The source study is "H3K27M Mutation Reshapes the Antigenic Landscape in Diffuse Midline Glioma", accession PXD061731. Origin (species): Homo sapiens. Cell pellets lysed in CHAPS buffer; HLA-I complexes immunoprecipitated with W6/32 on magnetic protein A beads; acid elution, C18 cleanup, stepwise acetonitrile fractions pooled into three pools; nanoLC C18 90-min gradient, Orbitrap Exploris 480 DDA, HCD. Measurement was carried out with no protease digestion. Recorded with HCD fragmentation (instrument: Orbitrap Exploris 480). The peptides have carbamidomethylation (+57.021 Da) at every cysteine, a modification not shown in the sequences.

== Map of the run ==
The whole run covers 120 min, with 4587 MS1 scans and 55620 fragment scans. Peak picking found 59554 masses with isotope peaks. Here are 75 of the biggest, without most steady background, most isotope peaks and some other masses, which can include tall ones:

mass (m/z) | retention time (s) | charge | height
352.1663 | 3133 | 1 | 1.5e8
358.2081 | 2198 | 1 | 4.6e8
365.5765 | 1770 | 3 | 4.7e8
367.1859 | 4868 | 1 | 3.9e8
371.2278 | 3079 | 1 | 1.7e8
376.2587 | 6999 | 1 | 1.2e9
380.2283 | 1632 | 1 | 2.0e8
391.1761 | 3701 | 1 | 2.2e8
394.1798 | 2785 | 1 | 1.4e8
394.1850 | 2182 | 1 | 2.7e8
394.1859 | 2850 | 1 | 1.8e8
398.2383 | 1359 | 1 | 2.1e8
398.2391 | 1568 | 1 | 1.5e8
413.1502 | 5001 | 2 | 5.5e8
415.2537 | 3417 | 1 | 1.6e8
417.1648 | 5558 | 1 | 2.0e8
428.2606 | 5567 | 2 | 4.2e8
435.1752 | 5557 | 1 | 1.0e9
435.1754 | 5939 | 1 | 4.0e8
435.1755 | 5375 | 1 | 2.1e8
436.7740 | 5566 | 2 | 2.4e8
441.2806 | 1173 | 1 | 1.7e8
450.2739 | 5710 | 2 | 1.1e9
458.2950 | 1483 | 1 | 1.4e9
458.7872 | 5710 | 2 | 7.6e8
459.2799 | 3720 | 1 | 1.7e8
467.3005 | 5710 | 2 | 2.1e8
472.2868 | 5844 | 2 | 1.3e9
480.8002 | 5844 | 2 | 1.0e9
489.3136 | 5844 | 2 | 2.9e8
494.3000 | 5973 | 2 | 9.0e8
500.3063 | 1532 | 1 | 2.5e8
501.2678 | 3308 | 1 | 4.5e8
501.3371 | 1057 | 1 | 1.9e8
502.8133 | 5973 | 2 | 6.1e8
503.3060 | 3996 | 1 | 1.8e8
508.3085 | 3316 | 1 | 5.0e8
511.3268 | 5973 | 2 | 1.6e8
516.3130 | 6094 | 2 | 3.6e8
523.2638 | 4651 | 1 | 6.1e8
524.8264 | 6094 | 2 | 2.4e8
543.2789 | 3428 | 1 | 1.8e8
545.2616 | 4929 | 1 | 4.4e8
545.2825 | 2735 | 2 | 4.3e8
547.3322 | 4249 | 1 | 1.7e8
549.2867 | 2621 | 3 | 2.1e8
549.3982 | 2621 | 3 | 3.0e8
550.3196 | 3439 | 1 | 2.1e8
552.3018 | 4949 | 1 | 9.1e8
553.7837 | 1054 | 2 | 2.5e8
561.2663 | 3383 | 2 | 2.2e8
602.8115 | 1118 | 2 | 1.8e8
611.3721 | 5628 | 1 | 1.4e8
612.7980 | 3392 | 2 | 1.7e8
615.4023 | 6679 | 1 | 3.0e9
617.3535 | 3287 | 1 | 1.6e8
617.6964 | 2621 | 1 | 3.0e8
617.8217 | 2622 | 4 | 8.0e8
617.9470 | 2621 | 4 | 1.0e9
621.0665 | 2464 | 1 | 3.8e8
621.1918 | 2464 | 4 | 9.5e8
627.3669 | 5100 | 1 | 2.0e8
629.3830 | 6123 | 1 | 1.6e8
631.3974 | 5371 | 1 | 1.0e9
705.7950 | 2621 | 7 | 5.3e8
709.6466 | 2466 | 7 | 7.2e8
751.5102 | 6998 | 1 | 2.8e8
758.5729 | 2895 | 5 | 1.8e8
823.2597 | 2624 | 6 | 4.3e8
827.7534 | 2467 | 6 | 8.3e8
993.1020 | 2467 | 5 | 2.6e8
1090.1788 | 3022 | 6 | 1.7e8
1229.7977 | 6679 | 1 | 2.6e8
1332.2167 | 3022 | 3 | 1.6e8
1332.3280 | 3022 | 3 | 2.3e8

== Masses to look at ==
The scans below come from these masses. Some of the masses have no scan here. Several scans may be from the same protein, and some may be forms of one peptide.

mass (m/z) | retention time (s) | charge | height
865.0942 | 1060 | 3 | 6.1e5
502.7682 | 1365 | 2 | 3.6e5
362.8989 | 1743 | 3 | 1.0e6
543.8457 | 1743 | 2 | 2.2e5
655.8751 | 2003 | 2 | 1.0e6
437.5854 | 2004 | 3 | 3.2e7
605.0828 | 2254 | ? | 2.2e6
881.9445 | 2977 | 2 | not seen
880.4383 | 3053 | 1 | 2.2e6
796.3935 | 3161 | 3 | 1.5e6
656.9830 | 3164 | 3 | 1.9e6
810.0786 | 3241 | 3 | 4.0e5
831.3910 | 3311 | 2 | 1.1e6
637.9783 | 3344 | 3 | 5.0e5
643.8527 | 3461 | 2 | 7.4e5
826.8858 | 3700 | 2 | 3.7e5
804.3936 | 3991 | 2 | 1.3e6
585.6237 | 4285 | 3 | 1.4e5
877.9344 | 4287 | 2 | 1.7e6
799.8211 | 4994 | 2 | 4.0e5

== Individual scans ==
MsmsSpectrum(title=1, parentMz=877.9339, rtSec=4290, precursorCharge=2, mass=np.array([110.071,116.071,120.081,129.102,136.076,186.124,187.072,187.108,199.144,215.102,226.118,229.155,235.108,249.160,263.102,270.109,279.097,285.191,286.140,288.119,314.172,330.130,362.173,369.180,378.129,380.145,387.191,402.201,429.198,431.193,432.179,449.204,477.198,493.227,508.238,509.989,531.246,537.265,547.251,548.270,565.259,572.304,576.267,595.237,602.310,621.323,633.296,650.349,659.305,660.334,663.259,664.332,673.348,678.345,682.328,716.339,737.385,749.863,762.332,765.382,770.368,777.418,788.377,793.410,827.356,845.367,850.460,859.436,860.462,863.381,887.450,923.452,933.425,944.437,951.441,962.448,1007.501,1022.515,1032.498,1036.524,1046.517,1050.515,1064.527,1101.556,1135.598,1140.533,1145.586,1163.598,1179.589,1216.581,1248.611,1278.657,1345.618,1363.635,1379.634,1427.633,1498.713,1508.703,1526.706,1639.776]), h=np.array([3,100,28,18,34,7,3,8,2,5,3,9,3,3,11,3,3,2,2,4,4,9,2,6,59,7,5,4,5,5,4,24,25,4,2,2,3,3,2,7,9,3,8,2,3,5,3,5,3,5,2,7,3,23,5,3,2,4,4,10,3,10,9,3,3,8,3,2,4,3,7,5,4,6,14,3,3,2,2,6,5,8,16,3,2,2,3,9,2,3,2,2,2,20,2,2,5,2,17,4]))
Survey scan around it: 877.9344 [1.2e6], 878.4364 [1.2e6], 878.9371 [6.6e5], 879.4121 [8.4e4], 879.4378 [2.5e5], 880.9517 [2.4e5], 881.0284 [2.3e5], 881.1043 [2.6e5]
Candidate: FDDVVGETVGKTDYIP
Confidence: 99%
From: Microtubule-associated protein 4 (MAP4, P27816)
Ions assigned: 116.07 = y1 | 378.13 = b3 | 136.08 = Y immonium | 120.08 = F immonium | 477.20 = b4 | 449.20 = a4 | 1363.64 = b13 | 1526.71 = b14 | 263.10 = b2 | 330.13 = internal-DDV | 229.16 = y2 | 576.27 = b5 | 187.11 = internal-DV-CO | 845.37 = b8-H2O | 186.12 = internal-GK | 380.15 = internal-TDY | 548.27 = a5 | 944.44 = b9-H2O | 682.33 = b13++ | 215.10 = internal-DV | 429.20 = internal-DDVV | 1498.71 = a14 | 387.19 = internal-VGET | 493.23 = internal-TDYI | 288.12 = internal-GET | 402.20 = internal-GKTD | 1639.78 = b15 | 762.33 = b7 | 314.17 = internal-DVV | 962.45 = b9 | 187.07 = internal-GE | 270.11 = internal-GET-H2O | 235.11 = a2 | 863.38 = b8 | 793.41 = y7 | 279.10 = internal-DY | 508.24 = internal-KTDY | 1345.62 = b13-H2O | 286.14 = internal-VGE | 1278.66 = y12 | 1179.59 = y11 | 1248.61 = b12 | 199.14 = internal-VV | 285.19 = internal-VGK | 1508.70 = b14-H2O

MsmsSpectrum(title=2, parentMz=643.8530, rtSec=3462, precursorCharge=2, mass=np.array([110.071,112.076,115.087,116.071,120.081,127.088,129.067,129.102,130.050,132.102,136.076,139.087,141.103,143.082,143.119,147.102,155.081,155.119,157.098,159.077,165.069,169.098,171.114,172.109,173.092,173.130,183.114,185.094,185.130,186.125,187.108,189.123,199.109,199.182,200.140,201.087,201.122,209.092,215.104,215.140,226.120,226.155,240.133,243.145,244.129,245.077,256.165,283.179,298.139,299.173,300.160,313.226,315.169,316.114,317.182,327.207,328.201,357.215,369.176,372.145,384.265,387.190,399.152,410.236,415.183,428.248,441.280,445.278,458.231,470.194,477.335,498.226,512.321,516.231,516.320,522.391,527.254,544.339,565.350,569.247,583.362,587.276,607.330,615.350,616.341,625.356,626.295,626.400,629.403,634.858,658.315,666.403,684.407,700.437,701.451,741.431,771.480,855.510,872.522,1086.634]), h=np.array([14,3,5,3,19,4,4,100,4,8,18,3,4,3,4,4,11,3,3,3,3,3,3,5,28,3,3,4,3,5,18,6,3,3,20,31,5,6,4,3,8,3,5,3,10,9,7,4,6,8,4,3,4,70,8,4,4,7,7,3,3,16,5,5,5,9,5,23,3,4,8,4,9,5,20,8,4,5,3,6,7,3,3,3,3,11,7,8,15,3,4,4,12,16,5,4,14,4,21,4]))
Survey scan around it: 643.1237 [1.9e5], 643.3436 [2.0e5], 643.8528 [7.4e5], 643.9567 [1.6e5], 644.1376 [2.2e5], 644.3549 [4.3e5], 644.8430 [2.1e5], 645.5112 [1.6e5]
Candidate: AEDVTAALAKQGL
Confidence: 99%
From: Microtubule-associated protein 2 (MAP2, P11137)
Ions assigned: 316.11 = b3 | 201.09 = b2 | 173.09 = a2 | 445.28 = y4 | 872.52 = y9 | 516.32 = y5 | 387.19 = a4 | 700.44 = y7 | 629.40 = y6 | 771.48 = y8 | 244.13 = internal-TAA | 428.25 = y4-NH3 | 226.12 = internal-TAA-H2O | 299.17 = y3-H2O | 317.18 = y3 | 132.10 = y1 | 256.17 = internal-AAL | 357.22 = internal-TAAL | 189.12 = y2 | 516.23 = b5 | 415.18 = b4 | 441.28 = internal-LAKQ | 328.20 = internal-AKQ | 300.16 = y3-NH3 | 658.32 = b7 | 498.23 = b5-H2O | 313.23 = internal-LAK | 171.11 = y2-H2O | 587.28 = b6

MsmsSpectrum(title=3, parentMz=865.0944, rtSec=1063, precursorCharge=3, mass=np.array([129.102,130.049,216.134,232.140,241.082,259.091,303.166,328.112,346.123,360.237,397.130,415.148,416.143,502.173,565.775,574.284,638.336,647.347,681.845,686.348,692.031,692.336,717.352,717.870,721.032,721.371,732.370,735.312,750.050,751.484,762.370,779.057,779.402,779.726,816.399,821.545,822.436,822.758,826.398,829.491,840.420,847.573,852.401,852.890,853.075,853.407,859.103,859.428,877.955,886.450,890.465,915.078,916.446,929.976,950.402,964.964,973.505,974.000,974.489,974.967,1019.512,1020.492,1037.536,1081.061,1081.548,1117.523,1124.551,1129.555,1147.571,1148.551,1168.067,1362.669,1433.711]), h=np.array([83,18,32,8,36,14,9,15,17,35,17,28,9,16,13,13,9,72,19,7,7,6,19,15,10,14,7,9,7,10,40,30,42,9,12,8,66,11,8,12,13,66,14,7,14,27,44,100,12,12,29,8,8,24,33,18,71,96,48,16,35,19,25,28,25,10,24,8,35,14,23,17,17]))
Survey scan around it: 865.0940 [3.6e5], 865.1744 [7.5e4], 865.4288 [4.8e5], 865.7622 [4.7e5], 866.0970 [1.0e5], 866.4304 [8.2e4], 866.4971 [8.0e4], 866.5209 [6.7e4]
Candidate: (+42.01)-SESSSKSSQPLASKQEKDGTEKRG
Confidence: 99%
From: High mobility group protein HMG-I/HMG-Y (HMGA1, P17096)
Ions assigned: 859.43 = prec-NH3+++ | 974.00 = y18++ M+1 | 647.35 = y6 | 973.51 = y18++ | 822.44 = y15++ | 859.10 = prec-H2O+++ | 762.37 = y7 | 241.08 = b2-H2O | 1147.57 = y10 | 1019.51 = y9 | 360.24 = y3 | 950.40 = b9 | 216.13 = internal-SK | 779.06 = y22+++ | 890.47 = y8 | 1081.06 = y20++ | 415.15 = b4-H2O | 1037.54 = y19++ | 929.98 = y17++ | 681.85 = y12++ | 964.96 = b18-H2O++ | 130.05 = b1 | 1433.71 = y13 | 346.12 = b3 | 502.17 = b5-H2O | 328.11 = b3-H2O | 852.40 = b16++ | 259.09 = b2 | 574.28 = y10++ | 565.78 = y10-NH3++ | 877.96 = y16-NH3++ | 1117.52 = b21++ | 638.34 = y11++ | 735.31 = b7 | 303.17 = internal-SSK | 916.45 = b17++ | 232.14 = y2 | 1129.56 = y10-H2O | 750.05 = y21+++

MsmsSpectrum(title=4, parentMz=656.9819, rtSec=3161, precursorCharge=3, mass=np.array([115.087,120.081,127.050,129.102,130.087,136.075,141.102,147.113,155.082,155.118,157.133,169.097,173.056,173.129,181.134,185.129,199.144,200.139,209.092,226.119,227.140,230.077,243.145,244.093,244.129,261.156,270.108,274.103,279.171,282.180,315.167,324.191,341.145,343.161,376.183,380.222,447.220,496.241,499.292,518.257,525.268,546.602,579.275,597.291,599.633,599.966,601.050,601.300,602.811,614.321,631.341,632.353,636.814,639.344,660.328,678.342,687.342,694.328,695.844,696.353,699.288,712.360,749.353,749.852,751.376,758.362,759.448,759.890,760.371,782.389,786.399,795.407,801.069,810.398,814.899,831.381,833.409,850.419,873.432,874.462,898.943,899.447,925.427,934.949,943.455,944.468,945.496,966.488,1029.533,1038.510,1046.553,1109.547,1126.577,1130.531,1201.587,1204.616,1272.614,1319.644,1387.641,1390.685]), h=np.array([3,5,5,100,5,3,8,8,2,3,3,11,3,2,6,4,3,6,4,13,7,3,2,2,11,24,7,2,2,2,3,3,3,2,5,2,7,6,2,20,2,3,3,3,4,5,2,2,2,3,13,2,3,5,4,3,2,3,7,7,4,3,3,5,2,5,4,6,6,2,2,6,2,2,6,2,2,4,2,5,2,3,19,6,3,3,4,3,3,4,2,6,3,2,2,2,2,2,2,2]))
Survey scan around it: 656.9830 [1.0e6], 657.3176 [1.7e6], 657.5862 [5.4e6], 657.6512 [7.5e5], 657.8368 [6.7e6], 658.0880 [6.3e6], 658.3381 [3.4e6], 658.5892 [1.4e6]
Candidate: GDPALQDAGDSSRKEYFI
Confidence: 90%
From: Glycophorin-C (GYPC, P04921)
Ions assigned: 270.11 = b3 | 814.90 = y14++ | 599.97 = y16+++ M+1 | 120.08 = F immonium | 758.36 = y13++ | 749.85 = y13-NH3++ | 850.42 = y15++ | 599.63 = y16+++ | 694.33 = y12++ | 341.15 = b4 | 136.08 = Y immonium | 173.06 = b2 | 899.45 = y16++ M+1 | 749.35 = y13-H2O++ | 1029.53 = y8 | 636.81 = y11++ | 1387.64 = y12 | 601.30 = y10++ | 1272.61 = y11 | 279.17 = y2 | 898.94 = y16++ | 1201.59 = y10

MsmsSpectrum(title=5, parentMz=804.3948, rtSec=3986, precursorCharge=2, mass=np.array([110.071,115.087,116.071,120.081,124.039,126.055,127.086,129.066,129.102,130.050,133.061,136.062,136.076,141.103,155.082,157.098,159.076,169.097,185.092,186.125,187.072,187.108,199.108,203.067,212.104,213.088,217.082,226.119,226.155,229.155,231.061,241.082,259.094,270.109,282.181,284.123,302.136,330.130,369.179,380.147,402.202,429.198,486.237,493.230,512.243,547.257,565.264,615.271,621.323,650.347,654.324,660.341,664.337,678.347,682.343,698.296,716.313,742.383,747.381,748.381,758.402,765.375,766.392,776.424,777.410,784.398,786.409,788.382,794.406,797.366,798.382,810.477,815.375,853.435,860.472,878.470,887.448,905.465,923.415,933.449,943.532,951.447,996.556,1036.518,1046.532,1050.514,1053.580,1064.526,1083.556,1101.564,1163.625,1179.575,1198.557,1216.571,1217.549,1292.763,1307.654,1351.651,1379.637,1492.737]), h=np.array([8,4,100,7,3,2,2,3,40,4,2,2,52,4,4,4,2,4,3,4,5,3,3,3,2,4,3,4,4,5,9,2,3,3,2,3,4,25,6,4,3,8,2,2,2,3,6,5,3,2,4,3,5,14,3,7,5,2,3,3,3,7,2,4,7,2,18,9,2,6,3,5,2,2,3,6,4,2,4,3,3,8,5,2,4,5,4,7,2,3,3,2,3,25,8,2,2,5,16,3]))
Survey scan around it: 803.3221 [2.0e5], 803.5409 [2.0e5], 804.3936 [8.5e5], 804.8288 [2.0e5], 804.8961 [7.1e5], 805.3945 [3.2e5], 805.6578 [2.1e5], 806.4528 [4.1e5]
Against scan 1, this peptide measures about 147.08 Da lighter. Recurring here: scan 1's y1 and y2. Shifted by that mass: that scan's b5 to 429.20 (b4 here), b8 to 716.31 (b7 here), b9 to 815.38 (b8 here), b13 to 1216.57 (b12 here), b14 to 1379.64 (b13 here).
Candidate: DDVVGETVGKTDYIP
Confidence: 99%
From: Microtubule-associated protein 4 (MAP4, P27816)
Ions assigned: 116.07 = y1 | 136.08 = Y immonium | 129.10 = internal-VG-CO | 330.13 = b3 | 1216.57 = b12 | 1379.64 = b13 | 231.06 = b2 | 429.20 = b4 | 698.30 = b7-H2O | 797.37 = b8-H2O | 229.16 = y2 | 187.07 = internal-GE | 716.31 = b7 | 615.27 = b6 | 186.13 = internal-GK | 302.14 = a3 | 157.10 = internal-VG | 380.15 = internal-TDY | 203.07 = a2 | 402.20 = internal-GKTD | 1492.74 = b14 | 1198.56 = b12-H2O | 217.08 = internal-TD | 159.08 = internal-GE-CO | 815.38 = b8 | 493.23 = internal-TDYI

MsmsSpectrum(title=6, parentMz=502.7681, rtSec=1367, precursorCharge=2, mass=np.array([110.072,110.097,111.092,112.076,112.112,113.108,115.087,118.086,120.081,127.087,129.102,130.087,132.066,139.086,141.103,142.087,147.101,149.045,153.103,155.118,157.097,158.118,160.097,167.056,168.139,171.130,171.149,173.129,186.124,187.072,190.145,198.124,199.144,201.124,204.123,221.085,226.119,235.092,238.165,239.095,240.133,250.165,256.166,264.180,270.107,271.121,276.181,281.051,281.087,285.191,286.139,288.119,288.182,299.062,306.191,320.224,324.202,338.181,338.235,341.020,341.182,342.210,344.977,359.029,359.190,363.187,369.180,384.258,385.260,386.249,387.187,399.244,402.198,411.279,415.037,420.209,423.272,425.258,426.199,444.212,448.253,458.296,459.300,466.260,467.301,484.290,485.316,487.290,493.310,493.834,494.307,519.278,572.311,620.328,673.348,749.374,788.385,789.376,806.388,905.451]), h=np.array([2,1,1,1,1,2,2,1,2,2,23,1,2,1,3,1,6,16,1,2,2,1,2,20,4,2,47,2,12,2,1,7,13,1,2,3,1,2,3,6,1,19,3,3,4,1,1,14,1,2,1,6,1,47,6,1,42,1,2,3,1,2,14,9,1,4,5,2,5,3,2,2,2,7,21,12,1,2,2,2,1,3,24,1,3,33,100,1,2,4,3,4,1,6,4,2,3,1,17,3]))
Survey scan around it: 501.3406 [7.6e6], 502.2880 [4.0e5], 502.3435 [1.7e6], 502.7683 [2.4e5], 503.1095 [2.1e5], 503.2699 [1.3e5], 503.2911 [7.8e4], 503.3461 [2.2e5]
Candidate: VVGETVGKTD
Confidence: 99%
From: Microtubule-associated protein 4 (MAP4, P27816)
Ions assigned: 171.15 = a2 | 806.39 = y8 | 199.14 = b2 | 420.21 = y4 | 620.33 = y6 | 363.19 = y3 | 519.28 = y5 | 788.39 = y8-H2O | 905.45 = y9 | 256.17 = b3 | 402.20 = y4-H2O | 749.37 = y7 | 235.09 = y2

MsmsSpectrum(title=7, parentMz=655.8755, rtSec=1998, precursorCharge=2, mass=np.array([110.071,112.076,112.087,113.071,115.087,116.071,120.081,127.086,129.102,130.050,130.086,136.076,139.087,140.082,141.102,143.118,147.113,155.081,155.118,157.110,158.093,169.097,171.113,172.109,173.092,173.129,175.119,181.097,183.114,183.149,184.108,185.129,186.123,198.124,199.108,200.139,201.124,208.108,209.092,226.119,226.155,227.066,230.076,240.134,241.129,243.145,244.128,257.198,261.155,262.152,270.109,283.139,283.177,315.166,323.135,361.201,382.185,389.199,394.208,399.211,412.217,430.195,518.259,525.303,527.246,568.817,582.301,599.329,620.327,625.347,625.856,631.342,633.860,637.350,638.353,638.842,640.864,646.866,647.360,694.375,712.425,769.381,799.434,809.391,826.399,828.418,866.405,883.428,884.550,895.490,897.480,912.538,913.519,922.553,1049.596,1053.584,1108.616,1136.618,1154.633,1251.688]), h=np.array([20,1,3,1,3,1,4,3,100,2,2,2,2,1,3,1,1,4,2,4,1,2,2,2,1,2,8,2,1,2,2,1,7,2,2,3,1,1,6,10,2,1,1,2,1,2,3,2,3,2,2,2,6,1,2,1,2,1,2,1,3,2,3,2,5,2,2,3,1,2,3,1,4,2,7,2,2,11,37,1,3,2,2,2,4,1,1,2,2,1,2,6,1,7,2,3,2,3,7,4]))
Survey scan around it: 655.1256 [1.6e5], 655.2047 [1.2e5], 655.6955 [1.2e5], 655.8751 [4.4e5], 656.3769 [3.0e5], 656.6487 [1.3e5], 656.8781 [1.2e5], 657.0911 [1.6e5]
Candidate: RTMPLLSLHSR
Confidence: 99%
From: Ornithine decarboxylase antizyme 1 (OAZ1, P54368)
Ions assigned: 647.36 = prec-NH3++ | 110.07 = H immonium | 646.87 = prec-H2O++ | 175.12 = y1 | 922.55 = y8 | 1154.63 = y10 | 912.54 = b8 | 157.11 = y1-H2O | 1053.58 = y9 | 1136.62 = b10 | 599.33 = b5 | 712.43 = b6 | 112.09 = R-NH3 immonium | 799.43 = b7 | 382.19 = y3-NH3 | 1049.60 = b9 | 525.30 = b9++ | 262.15 = y2 | 568.82 = b10++ | 582.30 = b5-NH3 | 389.20 = b3 | 241.13 = b2-NH3 | 361.20 = a3 | 399.21 = y3 | 158.09 = y1-NH3 | 895.49 = b8-NH3

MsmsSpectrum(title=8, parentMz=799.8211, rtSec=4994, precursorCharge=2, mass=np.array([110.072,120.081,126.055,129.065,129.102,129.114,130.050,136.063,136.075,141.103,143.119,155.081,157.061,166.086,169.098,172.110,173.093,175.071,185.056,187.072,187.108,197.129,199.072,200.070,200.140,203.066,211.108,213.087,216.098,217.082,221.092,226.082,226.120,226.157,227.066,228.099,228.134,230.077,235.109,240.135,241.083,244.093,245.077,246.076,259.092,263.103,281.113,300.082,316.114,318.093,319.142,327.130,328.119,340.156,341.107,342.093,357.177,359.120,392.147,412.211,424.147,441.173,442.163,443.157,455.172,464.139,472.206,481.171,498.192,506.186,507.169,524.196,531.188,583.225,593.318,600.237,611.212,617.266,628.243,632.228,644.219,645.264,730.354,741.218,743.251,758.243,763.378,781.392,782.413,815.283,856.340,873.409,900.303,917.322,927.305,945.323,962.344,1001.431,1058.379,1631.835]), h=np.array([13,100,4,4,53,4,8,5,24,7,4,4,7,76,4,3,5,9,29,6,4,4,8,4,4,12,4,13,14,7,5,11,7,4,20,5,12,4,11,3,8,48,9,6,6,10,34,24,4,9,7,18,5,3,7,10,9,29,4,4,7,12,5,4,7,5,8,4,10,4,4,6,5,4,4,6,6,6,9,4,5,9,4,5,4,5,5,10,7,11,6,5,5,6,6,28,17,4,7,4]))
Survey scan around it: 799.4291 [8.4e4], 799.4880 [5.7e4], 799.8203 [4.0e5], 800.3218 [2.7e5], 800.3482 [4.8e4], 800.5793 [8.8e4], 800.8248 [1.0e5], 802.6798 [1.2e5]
Candidate: DSDPDNNGFINEDF
Confidence: 99%
From: Cell cycle control protein 50A (TMEM30A, Q9NV96)
Ions assigned: 120.08 = F immonium | 166.09 = y1 | 281.11 = y2 | 359.12 = internal-NED | 185.06 = b2-H2O | 945.32 = b9-NH3 | 300.08 = b3-H2O | 327.13 = internal-PDN | 962.34 = b9 | 441.17 = internal-PDNN | 203.07 = b2 | 815.28 = b8 | 498.19 = internal-PDNNG | 263.10 = y2-H2O | 318.09 = b3 | 175.07 = a2 | 645.26 = internal-PDNNGF | 357.18 = internal-INE | 472.21 = internal-INED | 341.11 = internal-NED-H2O | 319.14 = internal-NGF | 524.20 = y4 | 644.22 = b6 | 506.19 = y4-H2O | 507.17 = y4-NH3 | 392.15 = y3-H2O

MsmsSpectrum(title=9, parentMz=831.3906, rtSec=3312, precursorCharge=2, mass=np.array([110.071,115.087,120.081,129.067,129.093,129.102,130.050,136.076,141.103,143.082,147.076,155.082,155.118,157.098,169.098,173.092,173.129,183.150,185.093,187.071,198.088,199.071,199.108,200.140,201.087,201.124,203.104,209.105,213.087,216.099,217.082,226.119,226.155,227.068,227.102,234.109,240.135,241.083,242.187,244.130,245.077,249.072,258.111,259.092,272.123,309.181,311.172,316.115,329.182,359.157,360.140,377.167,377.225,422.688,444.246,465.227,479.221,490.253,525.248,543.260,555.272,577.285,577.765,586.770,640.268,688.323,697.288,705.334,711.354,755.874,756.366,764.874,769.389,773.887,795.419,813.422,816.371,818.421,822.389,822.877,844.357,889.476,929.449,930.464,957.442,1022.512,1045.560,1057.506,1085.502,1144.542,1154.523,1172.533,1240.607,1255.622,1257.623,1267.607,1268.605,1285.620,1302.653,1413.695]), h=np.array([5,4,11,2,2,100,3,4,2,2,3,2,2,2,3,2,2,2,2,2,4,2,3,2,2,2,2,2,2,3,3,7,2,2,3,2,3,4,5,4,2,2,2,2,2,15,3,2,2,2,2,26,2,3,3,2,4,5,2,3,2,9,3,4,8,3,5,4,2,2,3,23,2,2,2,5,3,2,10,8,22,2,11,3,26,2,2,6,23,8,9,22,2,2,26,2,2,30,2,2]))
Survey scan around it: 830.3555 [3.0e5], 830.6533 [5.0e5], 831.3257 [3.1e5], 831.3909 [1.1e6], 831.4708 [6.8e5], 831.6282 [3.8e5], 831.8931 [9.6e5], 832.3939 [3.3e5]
Candidate: TTSNSESIHQSLETQ
Confidence: 85%
Other contenders: none of these (confidence 15%)
From: THAP domain-containing protein 5 (THAP5, Q7Z6K1)
Ions assigned: 1285.62 = b12 | 957.44 = b9 | 377.17 = y3 | 1257.62 = a12 | 1085.50 = b10 | 1172.53 = b11 | 822.39 = prec-H2O++ | 577.29 = y5 | 1154.52 = b11-H2O | 822.88 = prec-NH3++ | 110.07 = H immonium | 490.25 = y4 | 586.77 = b11++ | 479.22 = b9++ | 705.33 = y6 | 577.77 = b11-H2O++ | 688.32 = y6-NH3 | 147.08 = y1 | 543.26 = b10++ | 130.05 = y1-NH3 | 311.17 = internal-QSL-H2O | 360.14 = y3-NH3 | 1268.61 = b12-NH3 | 185.09 = b2-H2O | 203.10 = b2 | 329.18 = internal-QSL | 1240.61 = y11-H2O | 272.12 = b3-H2O | 1267.61 = b12-H2O | 359.16 = y3-H2O | 129.07 = y1-H2O

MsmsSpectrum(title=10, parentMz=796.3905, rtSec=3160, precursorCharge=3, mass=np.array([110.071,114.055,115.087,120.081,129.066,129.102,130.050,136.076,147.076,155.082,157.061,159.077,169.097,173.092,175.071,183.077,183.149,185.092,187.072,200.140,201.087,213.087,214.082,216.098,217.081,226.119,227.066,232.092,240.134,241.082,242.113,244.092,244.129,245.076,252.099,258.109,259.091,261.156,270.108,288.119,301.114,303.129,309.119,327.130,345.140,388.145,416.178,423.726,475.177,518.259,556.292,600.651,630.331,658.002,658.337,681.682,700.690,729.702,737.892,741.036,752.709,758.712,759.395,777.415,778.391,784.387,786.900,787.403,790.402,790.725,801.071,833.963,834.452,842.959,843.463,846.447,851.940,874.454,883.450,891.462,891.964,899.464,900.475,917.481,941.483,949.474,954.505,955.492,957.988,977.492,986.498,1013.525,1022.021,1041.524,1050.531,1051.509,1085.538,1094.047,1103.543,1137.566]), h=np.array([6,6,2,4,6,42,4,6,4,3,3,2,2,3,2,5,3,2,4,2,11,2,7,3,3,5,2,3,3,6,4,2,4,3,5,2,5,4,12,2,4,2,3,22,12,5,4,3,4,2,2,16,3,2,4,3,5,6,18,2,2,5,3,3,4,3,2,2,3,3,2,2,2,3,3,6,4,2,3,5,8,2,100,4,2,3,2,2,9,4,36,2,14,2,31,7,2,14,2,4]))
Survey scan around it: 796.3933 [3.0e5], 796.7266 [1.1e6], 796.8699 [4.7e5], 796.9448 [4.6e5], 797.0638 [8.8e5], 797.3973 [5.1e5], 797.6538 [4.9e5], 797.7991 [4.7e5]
Candidate: (+42.01)-ASSGAGDPLDSKRGEAPFAQRID
Confidence: 99%
From: Cytochrome c oxidase assembly factor 3 homolog, mitochondrial (COA3, Q9Y2R0)
Ions assigned: 900.48 = y16++ | 986.50 = y18++ | 1050.53 = y20++ | 327.13 = b4-H2O | 737.89 = y13++ | 1022.02 = y19++ | 1094.05 = y21++ | 270.11 = b3-H2O | 345.14 = b4 | 201.09 = b2 | 957.99 = y17++ | 891.96 = y16-NH3++ | 214.08 = internal-SSG-H2O | 729.70 = y21+++ | 129.07 = internal-GA | 114.06 = b1 | 846.45 = y7 | 183.08 = b2-H2O | 891.46 = y16-H2O++ | 700.69 = y20+++ | 758.71 = y22+++ | 1137.57 = y22++ | 416.18 = b5 | 851.94 = y15++ | 301.11 = internal-GAGD | 977.49 = y18-H2O++ | 187.07 = internal-GE | 120.08 = F immonium | 917.48 = y8 | 147.08 = internal-SS-CO | 790.73 = prec-NH3+++ | 157.06 = internal-SS-H2O | 232.09 = internal-SSG | 216.10 = internal-SGA | 949.47 = y17-NH3++ | 423.73 = y7++ | 173.09 = a2 | 630.33 = y11++ | 169.10 = internal-AP | 1103.54 = y10 | 787.40 = y14-NH3++ M+1 | 213.09 = internal-DP | 1085.54 = y10-H2O | 175.07 = internal-SS | 288.12 = b3 | 244.09 = internal-AGD | 1041.52 = y20-H2O++ | 899.46 = y8-H2O | 303.13 = internal-SSGA | 258.11 = internal-GEA | 159.08 = internal-GE-CO | 786.90 = y14-NH3++ | 185.09 = internal-DP-CO

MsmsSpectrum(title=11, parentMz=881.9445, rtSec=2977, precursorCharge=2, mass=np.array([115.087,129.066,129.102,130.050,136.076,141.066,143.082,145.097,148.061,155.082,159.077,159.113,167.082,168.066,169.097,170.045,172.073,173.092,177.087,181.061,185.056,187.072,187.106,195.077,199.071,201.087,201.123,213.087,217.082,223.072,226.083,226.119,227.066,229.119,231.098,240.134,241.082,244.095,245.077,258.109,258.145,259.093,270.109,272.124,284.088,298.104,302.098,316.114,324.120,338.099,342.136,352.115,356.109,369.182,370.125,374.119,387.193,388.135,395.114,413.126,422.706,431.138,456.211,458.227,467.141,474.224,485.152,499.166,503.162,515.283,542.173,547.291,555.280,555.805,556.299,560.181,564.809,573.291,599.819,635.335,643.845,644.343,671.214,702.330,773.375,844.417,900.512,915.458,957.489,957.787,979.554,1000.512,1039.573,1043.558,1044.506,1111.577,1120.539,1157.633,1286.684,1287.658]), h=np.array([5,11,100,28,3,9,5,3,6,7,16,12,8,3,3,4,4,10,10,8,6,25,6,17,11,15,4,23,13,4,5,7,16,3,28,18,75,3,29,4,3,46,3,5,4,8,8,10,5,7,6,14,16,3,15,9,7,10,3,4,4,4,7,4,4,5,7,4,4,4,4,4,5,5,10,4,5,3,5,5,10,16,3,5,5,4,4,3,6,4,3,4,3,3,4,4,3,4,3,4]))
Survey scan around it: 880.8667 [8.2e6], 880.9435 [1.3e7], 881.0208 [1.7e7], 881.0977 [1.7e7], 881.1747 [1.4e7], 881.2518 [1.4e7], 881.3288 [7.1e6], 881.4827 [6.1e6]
Candidate: none found

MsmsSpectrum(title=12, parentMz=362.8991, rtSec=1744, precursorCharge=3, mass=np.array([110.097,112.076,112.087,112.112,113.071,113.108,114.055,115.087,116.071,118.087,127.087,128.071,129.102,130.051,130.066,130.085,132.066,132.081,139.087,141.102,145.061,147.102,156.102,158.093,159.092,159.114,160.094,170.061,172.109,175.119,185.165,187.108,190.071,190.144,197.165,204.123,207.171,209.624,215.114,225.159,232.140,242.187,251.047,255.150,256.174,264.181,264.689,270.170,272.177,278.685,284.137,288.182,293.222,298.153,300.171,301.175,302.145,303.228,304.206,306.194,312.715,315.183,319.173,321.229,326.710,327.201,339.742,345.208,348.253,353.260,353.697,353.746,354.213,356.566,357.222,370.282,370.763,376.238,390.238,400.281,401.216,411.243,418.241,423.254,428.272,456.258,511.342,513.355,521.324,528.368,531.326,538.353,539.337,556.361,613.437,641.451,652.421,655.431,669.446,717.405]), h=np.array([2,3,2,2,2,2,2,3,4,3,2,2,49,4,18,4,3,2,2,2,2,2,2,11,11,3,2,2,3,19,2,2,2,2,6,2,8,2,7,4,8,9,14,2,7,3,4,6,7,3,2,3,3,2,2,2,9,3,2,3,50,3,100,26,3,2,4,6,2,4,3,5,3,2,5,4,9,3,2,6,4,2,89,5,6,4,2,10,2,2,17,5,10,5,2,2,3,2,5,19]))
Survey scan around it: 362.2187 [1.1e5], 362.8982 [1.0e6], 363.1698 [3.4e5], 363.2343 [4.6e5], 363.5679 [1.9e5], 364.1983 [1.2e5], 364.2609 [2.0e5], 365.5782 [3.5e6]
Candidate: KLKWIVSGR
Confidence: 99%
From: Cyclin-G1 (CCNG1, P51959)
Ions assigned: 319.17 = y3 | 418.24 = y4 | 175.12 = y1 | 717.41 = y6 | 531.33 = y5 | 158.09 = y1-NH3 | 159.09 = W immonium | 539.34 = b4-NH3 | 302.15 = y3-NH3 | 242.19 = b2 | 232.14 = y2 | 215.11 = y2-NH3 | 272.18 = internal-WI-CO | 270.17 = b4-NH3++ | 428.27 = b7++ | 357.22 = prec-NH3+++ | 538.35 = b4-H2O | 423.25 = y7++ | 669.45 = b5 | 556.36 = b4 | 370.28 = b3 | 225.16 = b2-NH3 | 401.22 = y4-NH3 | 652.42 = b5-NH3 | 326.71 = b5-NH3++ | 159.11 = internal-VS-CO | 315.18 = internal-KW | 278.69 = b4++ | 112.09 = R-NH3 immonium | 145.06 = internal-SG | 209.62 = y4++ | 641.45 = a5 | 300.17 = internal-WI | 528.37 = a4 | 187.11 = internal-VS | 160.09 = W immonium M+1

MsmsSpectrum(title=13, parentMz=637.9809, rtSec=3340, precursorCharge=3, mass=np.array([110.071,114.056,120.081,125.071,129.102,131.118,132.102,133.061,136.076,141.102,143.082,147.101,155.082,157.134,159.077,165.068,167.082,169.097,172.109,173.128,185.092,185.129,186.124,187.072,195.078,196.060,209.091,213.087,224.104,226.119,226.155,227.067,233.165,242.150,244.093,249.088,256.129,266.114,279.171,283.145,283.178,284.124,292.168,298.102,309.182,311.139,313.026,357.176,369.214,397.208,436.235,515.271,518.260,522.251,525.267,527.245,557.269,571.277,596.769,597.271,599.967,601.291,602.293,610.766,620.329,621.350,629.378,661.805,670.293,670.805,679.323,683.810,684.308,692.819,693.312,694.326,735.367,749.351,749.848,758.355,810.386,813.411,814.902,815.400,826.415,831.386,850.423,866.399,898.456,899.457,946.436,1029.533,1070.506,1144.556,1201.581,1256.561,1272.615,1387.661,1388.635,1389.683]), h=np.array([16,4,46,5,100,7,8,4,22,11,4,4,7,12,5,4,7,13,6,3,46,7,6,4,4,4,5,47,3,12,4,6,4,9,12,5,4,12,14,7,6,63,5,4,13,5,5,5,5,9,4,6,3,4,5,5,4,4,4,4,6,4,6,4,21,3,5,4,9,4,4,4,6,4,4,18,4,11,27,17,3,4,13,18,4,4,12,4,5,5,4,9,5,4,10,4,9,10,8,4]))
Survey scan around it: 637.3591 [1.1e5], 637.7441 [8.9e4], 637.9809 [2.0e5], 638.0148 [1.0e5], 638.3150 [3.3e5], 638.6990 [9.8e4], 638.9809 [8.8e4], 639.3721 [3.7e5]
Against scan 4, the neutral mass is about 57.00 Da lighter. Recurring here: scan 4's y10, y10++, y11, y12, y12++, y13++, y14++ and y15++.
Candidate: DPALQDAGDSSRKEYFI
Confidence: 90%
From: Glycophorin-C (GYPC, P04921)
Ions assigned: 284.12 = b3 | 213.09 = b2 | 120.08 = F immonium | 185.09 = a2 | 749.85 = y13-NH3++ | 136.08 = Y immonium | 815.40 = y14++ M+1 | 694.33 = y12++ | 758.36 = y13++ | 279.17 = y2 | 814.90 = y14++ | 169.10 = internal-PA | 266.11 = b3-H2O | 244.09 = internal-QD | 157.13 = internal-AL-CO | 850.42 = y15++ | 141.10 = internal-PA-CO | 749.35 = y13-H2O++ | 1387.66 = y12 | 1201.58 = y10 | 242.15 = internal-LQ | 1272.62 = y11 | 397.21 = b4 | 1029.53 = y8 | 132.10 = y1 | 283.15 = internal-YF-CO | 185.13 = internal-AL | 515.27 = y8++ | 357.18 = internal-LQD | 159.08 = internal-DA-CO | 311.14 = internal-YF | 525.27 = b5 | 369.21 = a4 | 693.31 = b7-H2O | 256.13 = a3 | 601.29 = y10++ | 195.08 = b2-H2O | 187.07 = internal-DA | 1144.56 = y9 | 571.28 = y4

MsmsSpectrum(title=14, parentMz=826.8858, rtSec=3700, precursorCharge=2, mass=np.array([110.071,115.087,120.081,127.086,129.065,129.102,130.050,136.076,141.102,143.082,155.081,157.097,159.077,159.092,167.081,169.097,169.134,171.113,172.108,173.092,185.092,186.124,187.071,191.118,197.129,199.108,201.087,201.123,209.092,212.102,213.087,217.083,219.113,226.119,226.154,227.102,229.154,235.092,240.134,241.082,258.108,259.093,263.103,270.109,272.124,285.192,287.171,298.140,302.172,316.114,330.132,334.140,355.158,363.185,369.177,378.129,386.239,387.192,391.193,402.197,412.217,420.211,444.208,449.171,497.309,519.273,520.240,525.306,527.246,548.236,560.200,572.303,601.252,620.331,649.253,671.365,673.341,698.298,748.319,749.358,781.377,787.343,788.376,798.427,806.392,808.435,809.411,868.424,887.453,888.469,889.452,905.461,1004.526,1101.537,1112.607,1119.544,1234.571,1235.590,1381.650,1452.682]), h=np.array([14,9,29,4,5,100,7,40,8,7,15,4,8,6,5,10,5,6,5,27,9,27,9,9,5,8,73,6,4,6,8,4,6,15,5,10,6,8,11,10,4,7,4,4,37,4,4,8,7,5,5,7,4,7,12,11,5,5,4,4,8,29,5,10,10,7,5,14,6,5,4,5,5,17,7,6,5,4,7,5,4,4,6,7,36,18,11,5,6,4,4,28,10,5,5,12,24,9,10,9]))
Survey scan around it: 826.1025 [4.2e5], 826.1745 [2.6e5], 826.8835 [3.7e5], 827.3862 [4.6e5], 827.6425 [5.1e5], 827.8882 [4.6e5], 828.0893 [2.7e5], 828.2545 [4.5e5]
Relative to scan 6, the neutral mass is about 648.24 Da heavier. Shared peaks include scan 6's y2, y3, y4, y5, y6, y7, y8 and y9.
Candidate: AEAFDDVVGETVGKTD
Confidence: 99%
From: Microtubule-associated protein 4 (MAP4, P27816)
Ions assigned: 201.09 = b2 | 272.12 = b3 | 806.39 = y8 | 120.08 = F immonium | 420.21 = y4 | 905.46 = y9 | 173.09 = a2 | 1234.57 = y12 | 620.33 = y6 | 1119.54 = y11 | 378.13 = internal-FDD | 1004.53 = y10 | 1381.65 = y13 | 1452.68 = y14 | 235.09 = y2 | 519.27 = y5 | 363.19 = y3 | 748.32 = b7 | 649.25 = b6 | 334.14 = internal-AFD | 788.38 = y8-H2O | 887.45 = y9-H2O | 386.24 = internal-TVGK | 330.13 = internal-DDV | 1101.54 = y11-H2O | 749.36 = y7 | 287.17 = internal-GKT | 402.20 = y4-H2O | 217.08 = y2-H2O | 285.19 = internal-VGK

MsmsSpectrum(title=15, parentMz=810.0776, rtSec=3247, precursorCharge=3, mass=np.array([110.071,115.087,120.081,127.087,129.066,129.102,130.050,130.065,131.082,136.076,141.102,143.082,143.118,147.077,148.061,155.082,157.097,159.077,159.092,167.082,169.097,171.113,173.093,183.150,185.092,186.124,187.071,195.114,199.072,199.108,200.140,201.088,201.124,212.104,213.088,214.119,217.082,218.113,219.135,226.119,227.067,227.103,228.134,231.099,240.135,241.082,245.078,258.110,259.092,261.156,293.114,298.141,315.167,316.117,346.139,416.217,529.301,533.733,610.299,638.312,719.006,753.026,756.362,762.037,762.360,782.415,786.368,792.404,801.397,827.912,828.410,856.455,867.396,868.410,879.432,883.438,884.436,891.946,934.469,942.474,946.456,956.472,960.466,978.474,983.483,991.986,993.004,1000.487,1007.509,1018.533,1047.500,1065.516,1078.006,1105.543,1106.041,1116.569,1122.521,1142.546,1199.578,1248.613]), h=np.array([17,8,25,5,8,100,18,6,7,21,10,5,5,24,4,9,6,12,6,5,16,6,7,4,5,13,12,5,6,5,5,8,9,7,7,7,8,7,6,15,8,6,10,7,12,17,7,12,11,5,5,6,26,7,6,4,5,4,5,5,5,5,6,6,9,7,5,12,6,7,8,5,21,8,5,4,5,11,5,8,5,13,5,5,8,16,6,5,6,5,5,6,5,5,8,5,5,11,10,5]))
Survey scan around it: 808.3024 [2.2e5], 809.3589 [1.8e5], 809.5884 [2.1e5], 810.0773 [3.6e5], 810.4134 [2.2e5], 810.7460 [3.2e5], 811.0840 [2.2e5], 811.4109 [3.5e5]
Candidate: ASQSVHEQPTKGLSGFQEALNVT
Confidence: 90%
From: TRAF2 and NCK-interacting protein kinase (TNIK, Q9UKE5)
Ions assigned: 315.17 = y3-H2O | 120.08 = F immonium | 867.40 = b8 | 110.07 = H immonium | 991.99 = b19++ | 956.47 = b18++ | 159.08 = b2 | 891.95 = b17++ | 201.12 = y2-H2O | 828.41 = b16++ M+1 | 983.48 = b19-NH3++ | 1106.04 = b21++ M+1 | 827.91 = b16++ | 131.08 = a2 | 1065.52 = b10 | 219.14 = y2 | 1105.54 = b21++ | 960.47 = y9-H2O | 978.47 = y9 | 610.30 = b6 | 1047.50 = b10-H2O | 946.46 = b9-H2O | 883.44 = b17-NH3++

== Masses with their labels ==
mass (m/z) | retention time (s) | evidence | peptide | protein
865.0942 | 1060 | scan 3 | (+42.01)-SESSSKSSQPLASKQEKDGTEKRG | HMGA1
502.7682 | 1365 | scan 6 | VVGETVGKTD | MAP4
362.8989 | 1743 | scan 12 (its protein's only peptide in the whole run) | KLKWIVSGR | CCNG1 (rests on one peptide)
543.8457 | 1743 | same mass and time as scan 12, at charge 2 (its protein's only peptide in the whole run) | KLKWIVSGR | CCNG1 (rests on one peptide)
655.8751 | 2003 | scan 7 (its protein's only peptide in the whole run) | RTMPLLSLHSR | OAZ1 (rests on one peptide)
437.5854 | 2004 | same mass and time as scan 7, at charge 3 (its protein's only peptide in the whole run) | RTMPLLSLHSR | OAZ1 (rests on one peptide)
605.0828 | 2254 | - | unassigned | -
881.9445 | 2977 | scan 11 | unassigned | -
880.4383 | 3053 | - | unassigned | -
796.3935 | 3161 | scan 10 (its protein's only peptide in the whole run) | (+42.01)-ASSGAGDPLDSKRGEAPFAQRID | COA3 (rests on one peptide)
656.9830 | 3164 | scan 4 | GDPALQDAGDSSRKEYFI | GYPC
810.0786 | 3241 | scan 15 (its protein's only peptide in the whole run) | ASQSVHEQPTKGLSGFQEALNVT | TNIK (rests on one peptide)
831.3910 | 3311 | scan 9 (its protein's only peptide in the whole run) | TTSNSESIHQSLETQ | THAP5 (rests on one peptide)
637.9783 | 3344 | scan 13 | DPALQDAGDSSRKEYFI | GYPC
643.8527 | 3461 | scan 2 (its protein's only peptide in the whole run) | AEDVTAALAKQGL | MAP2 (rests on one peptide)
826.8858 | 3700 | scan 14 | AEAFDDVVGETVGKTD | MAP4
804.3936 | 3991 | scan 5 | DDVVGETVGKTDYIP | MAP4
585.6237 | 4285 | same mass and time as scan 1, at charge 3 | FDDVVGETVGKTDYIP | MAP4
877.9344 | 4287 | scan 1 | FDDVVGETVGKTDYIP | MAP4
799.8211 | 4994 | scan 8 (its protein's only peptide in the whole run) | DSDPDNNGFINEDF | TMEM30A (rests on one peptide)

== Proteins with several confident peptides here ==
- Scans 1, 5, 6 and 14: 4 peptides of Microtubule-associated protein 4 (MAP4, P27816). These scans cover residues 31-49 of its 1152 residues.
- Scans 4 and 13: 2 peptides of Glycophorin-C (GYPC, P04921). These scans cover residues 111-128 of its 128 residues.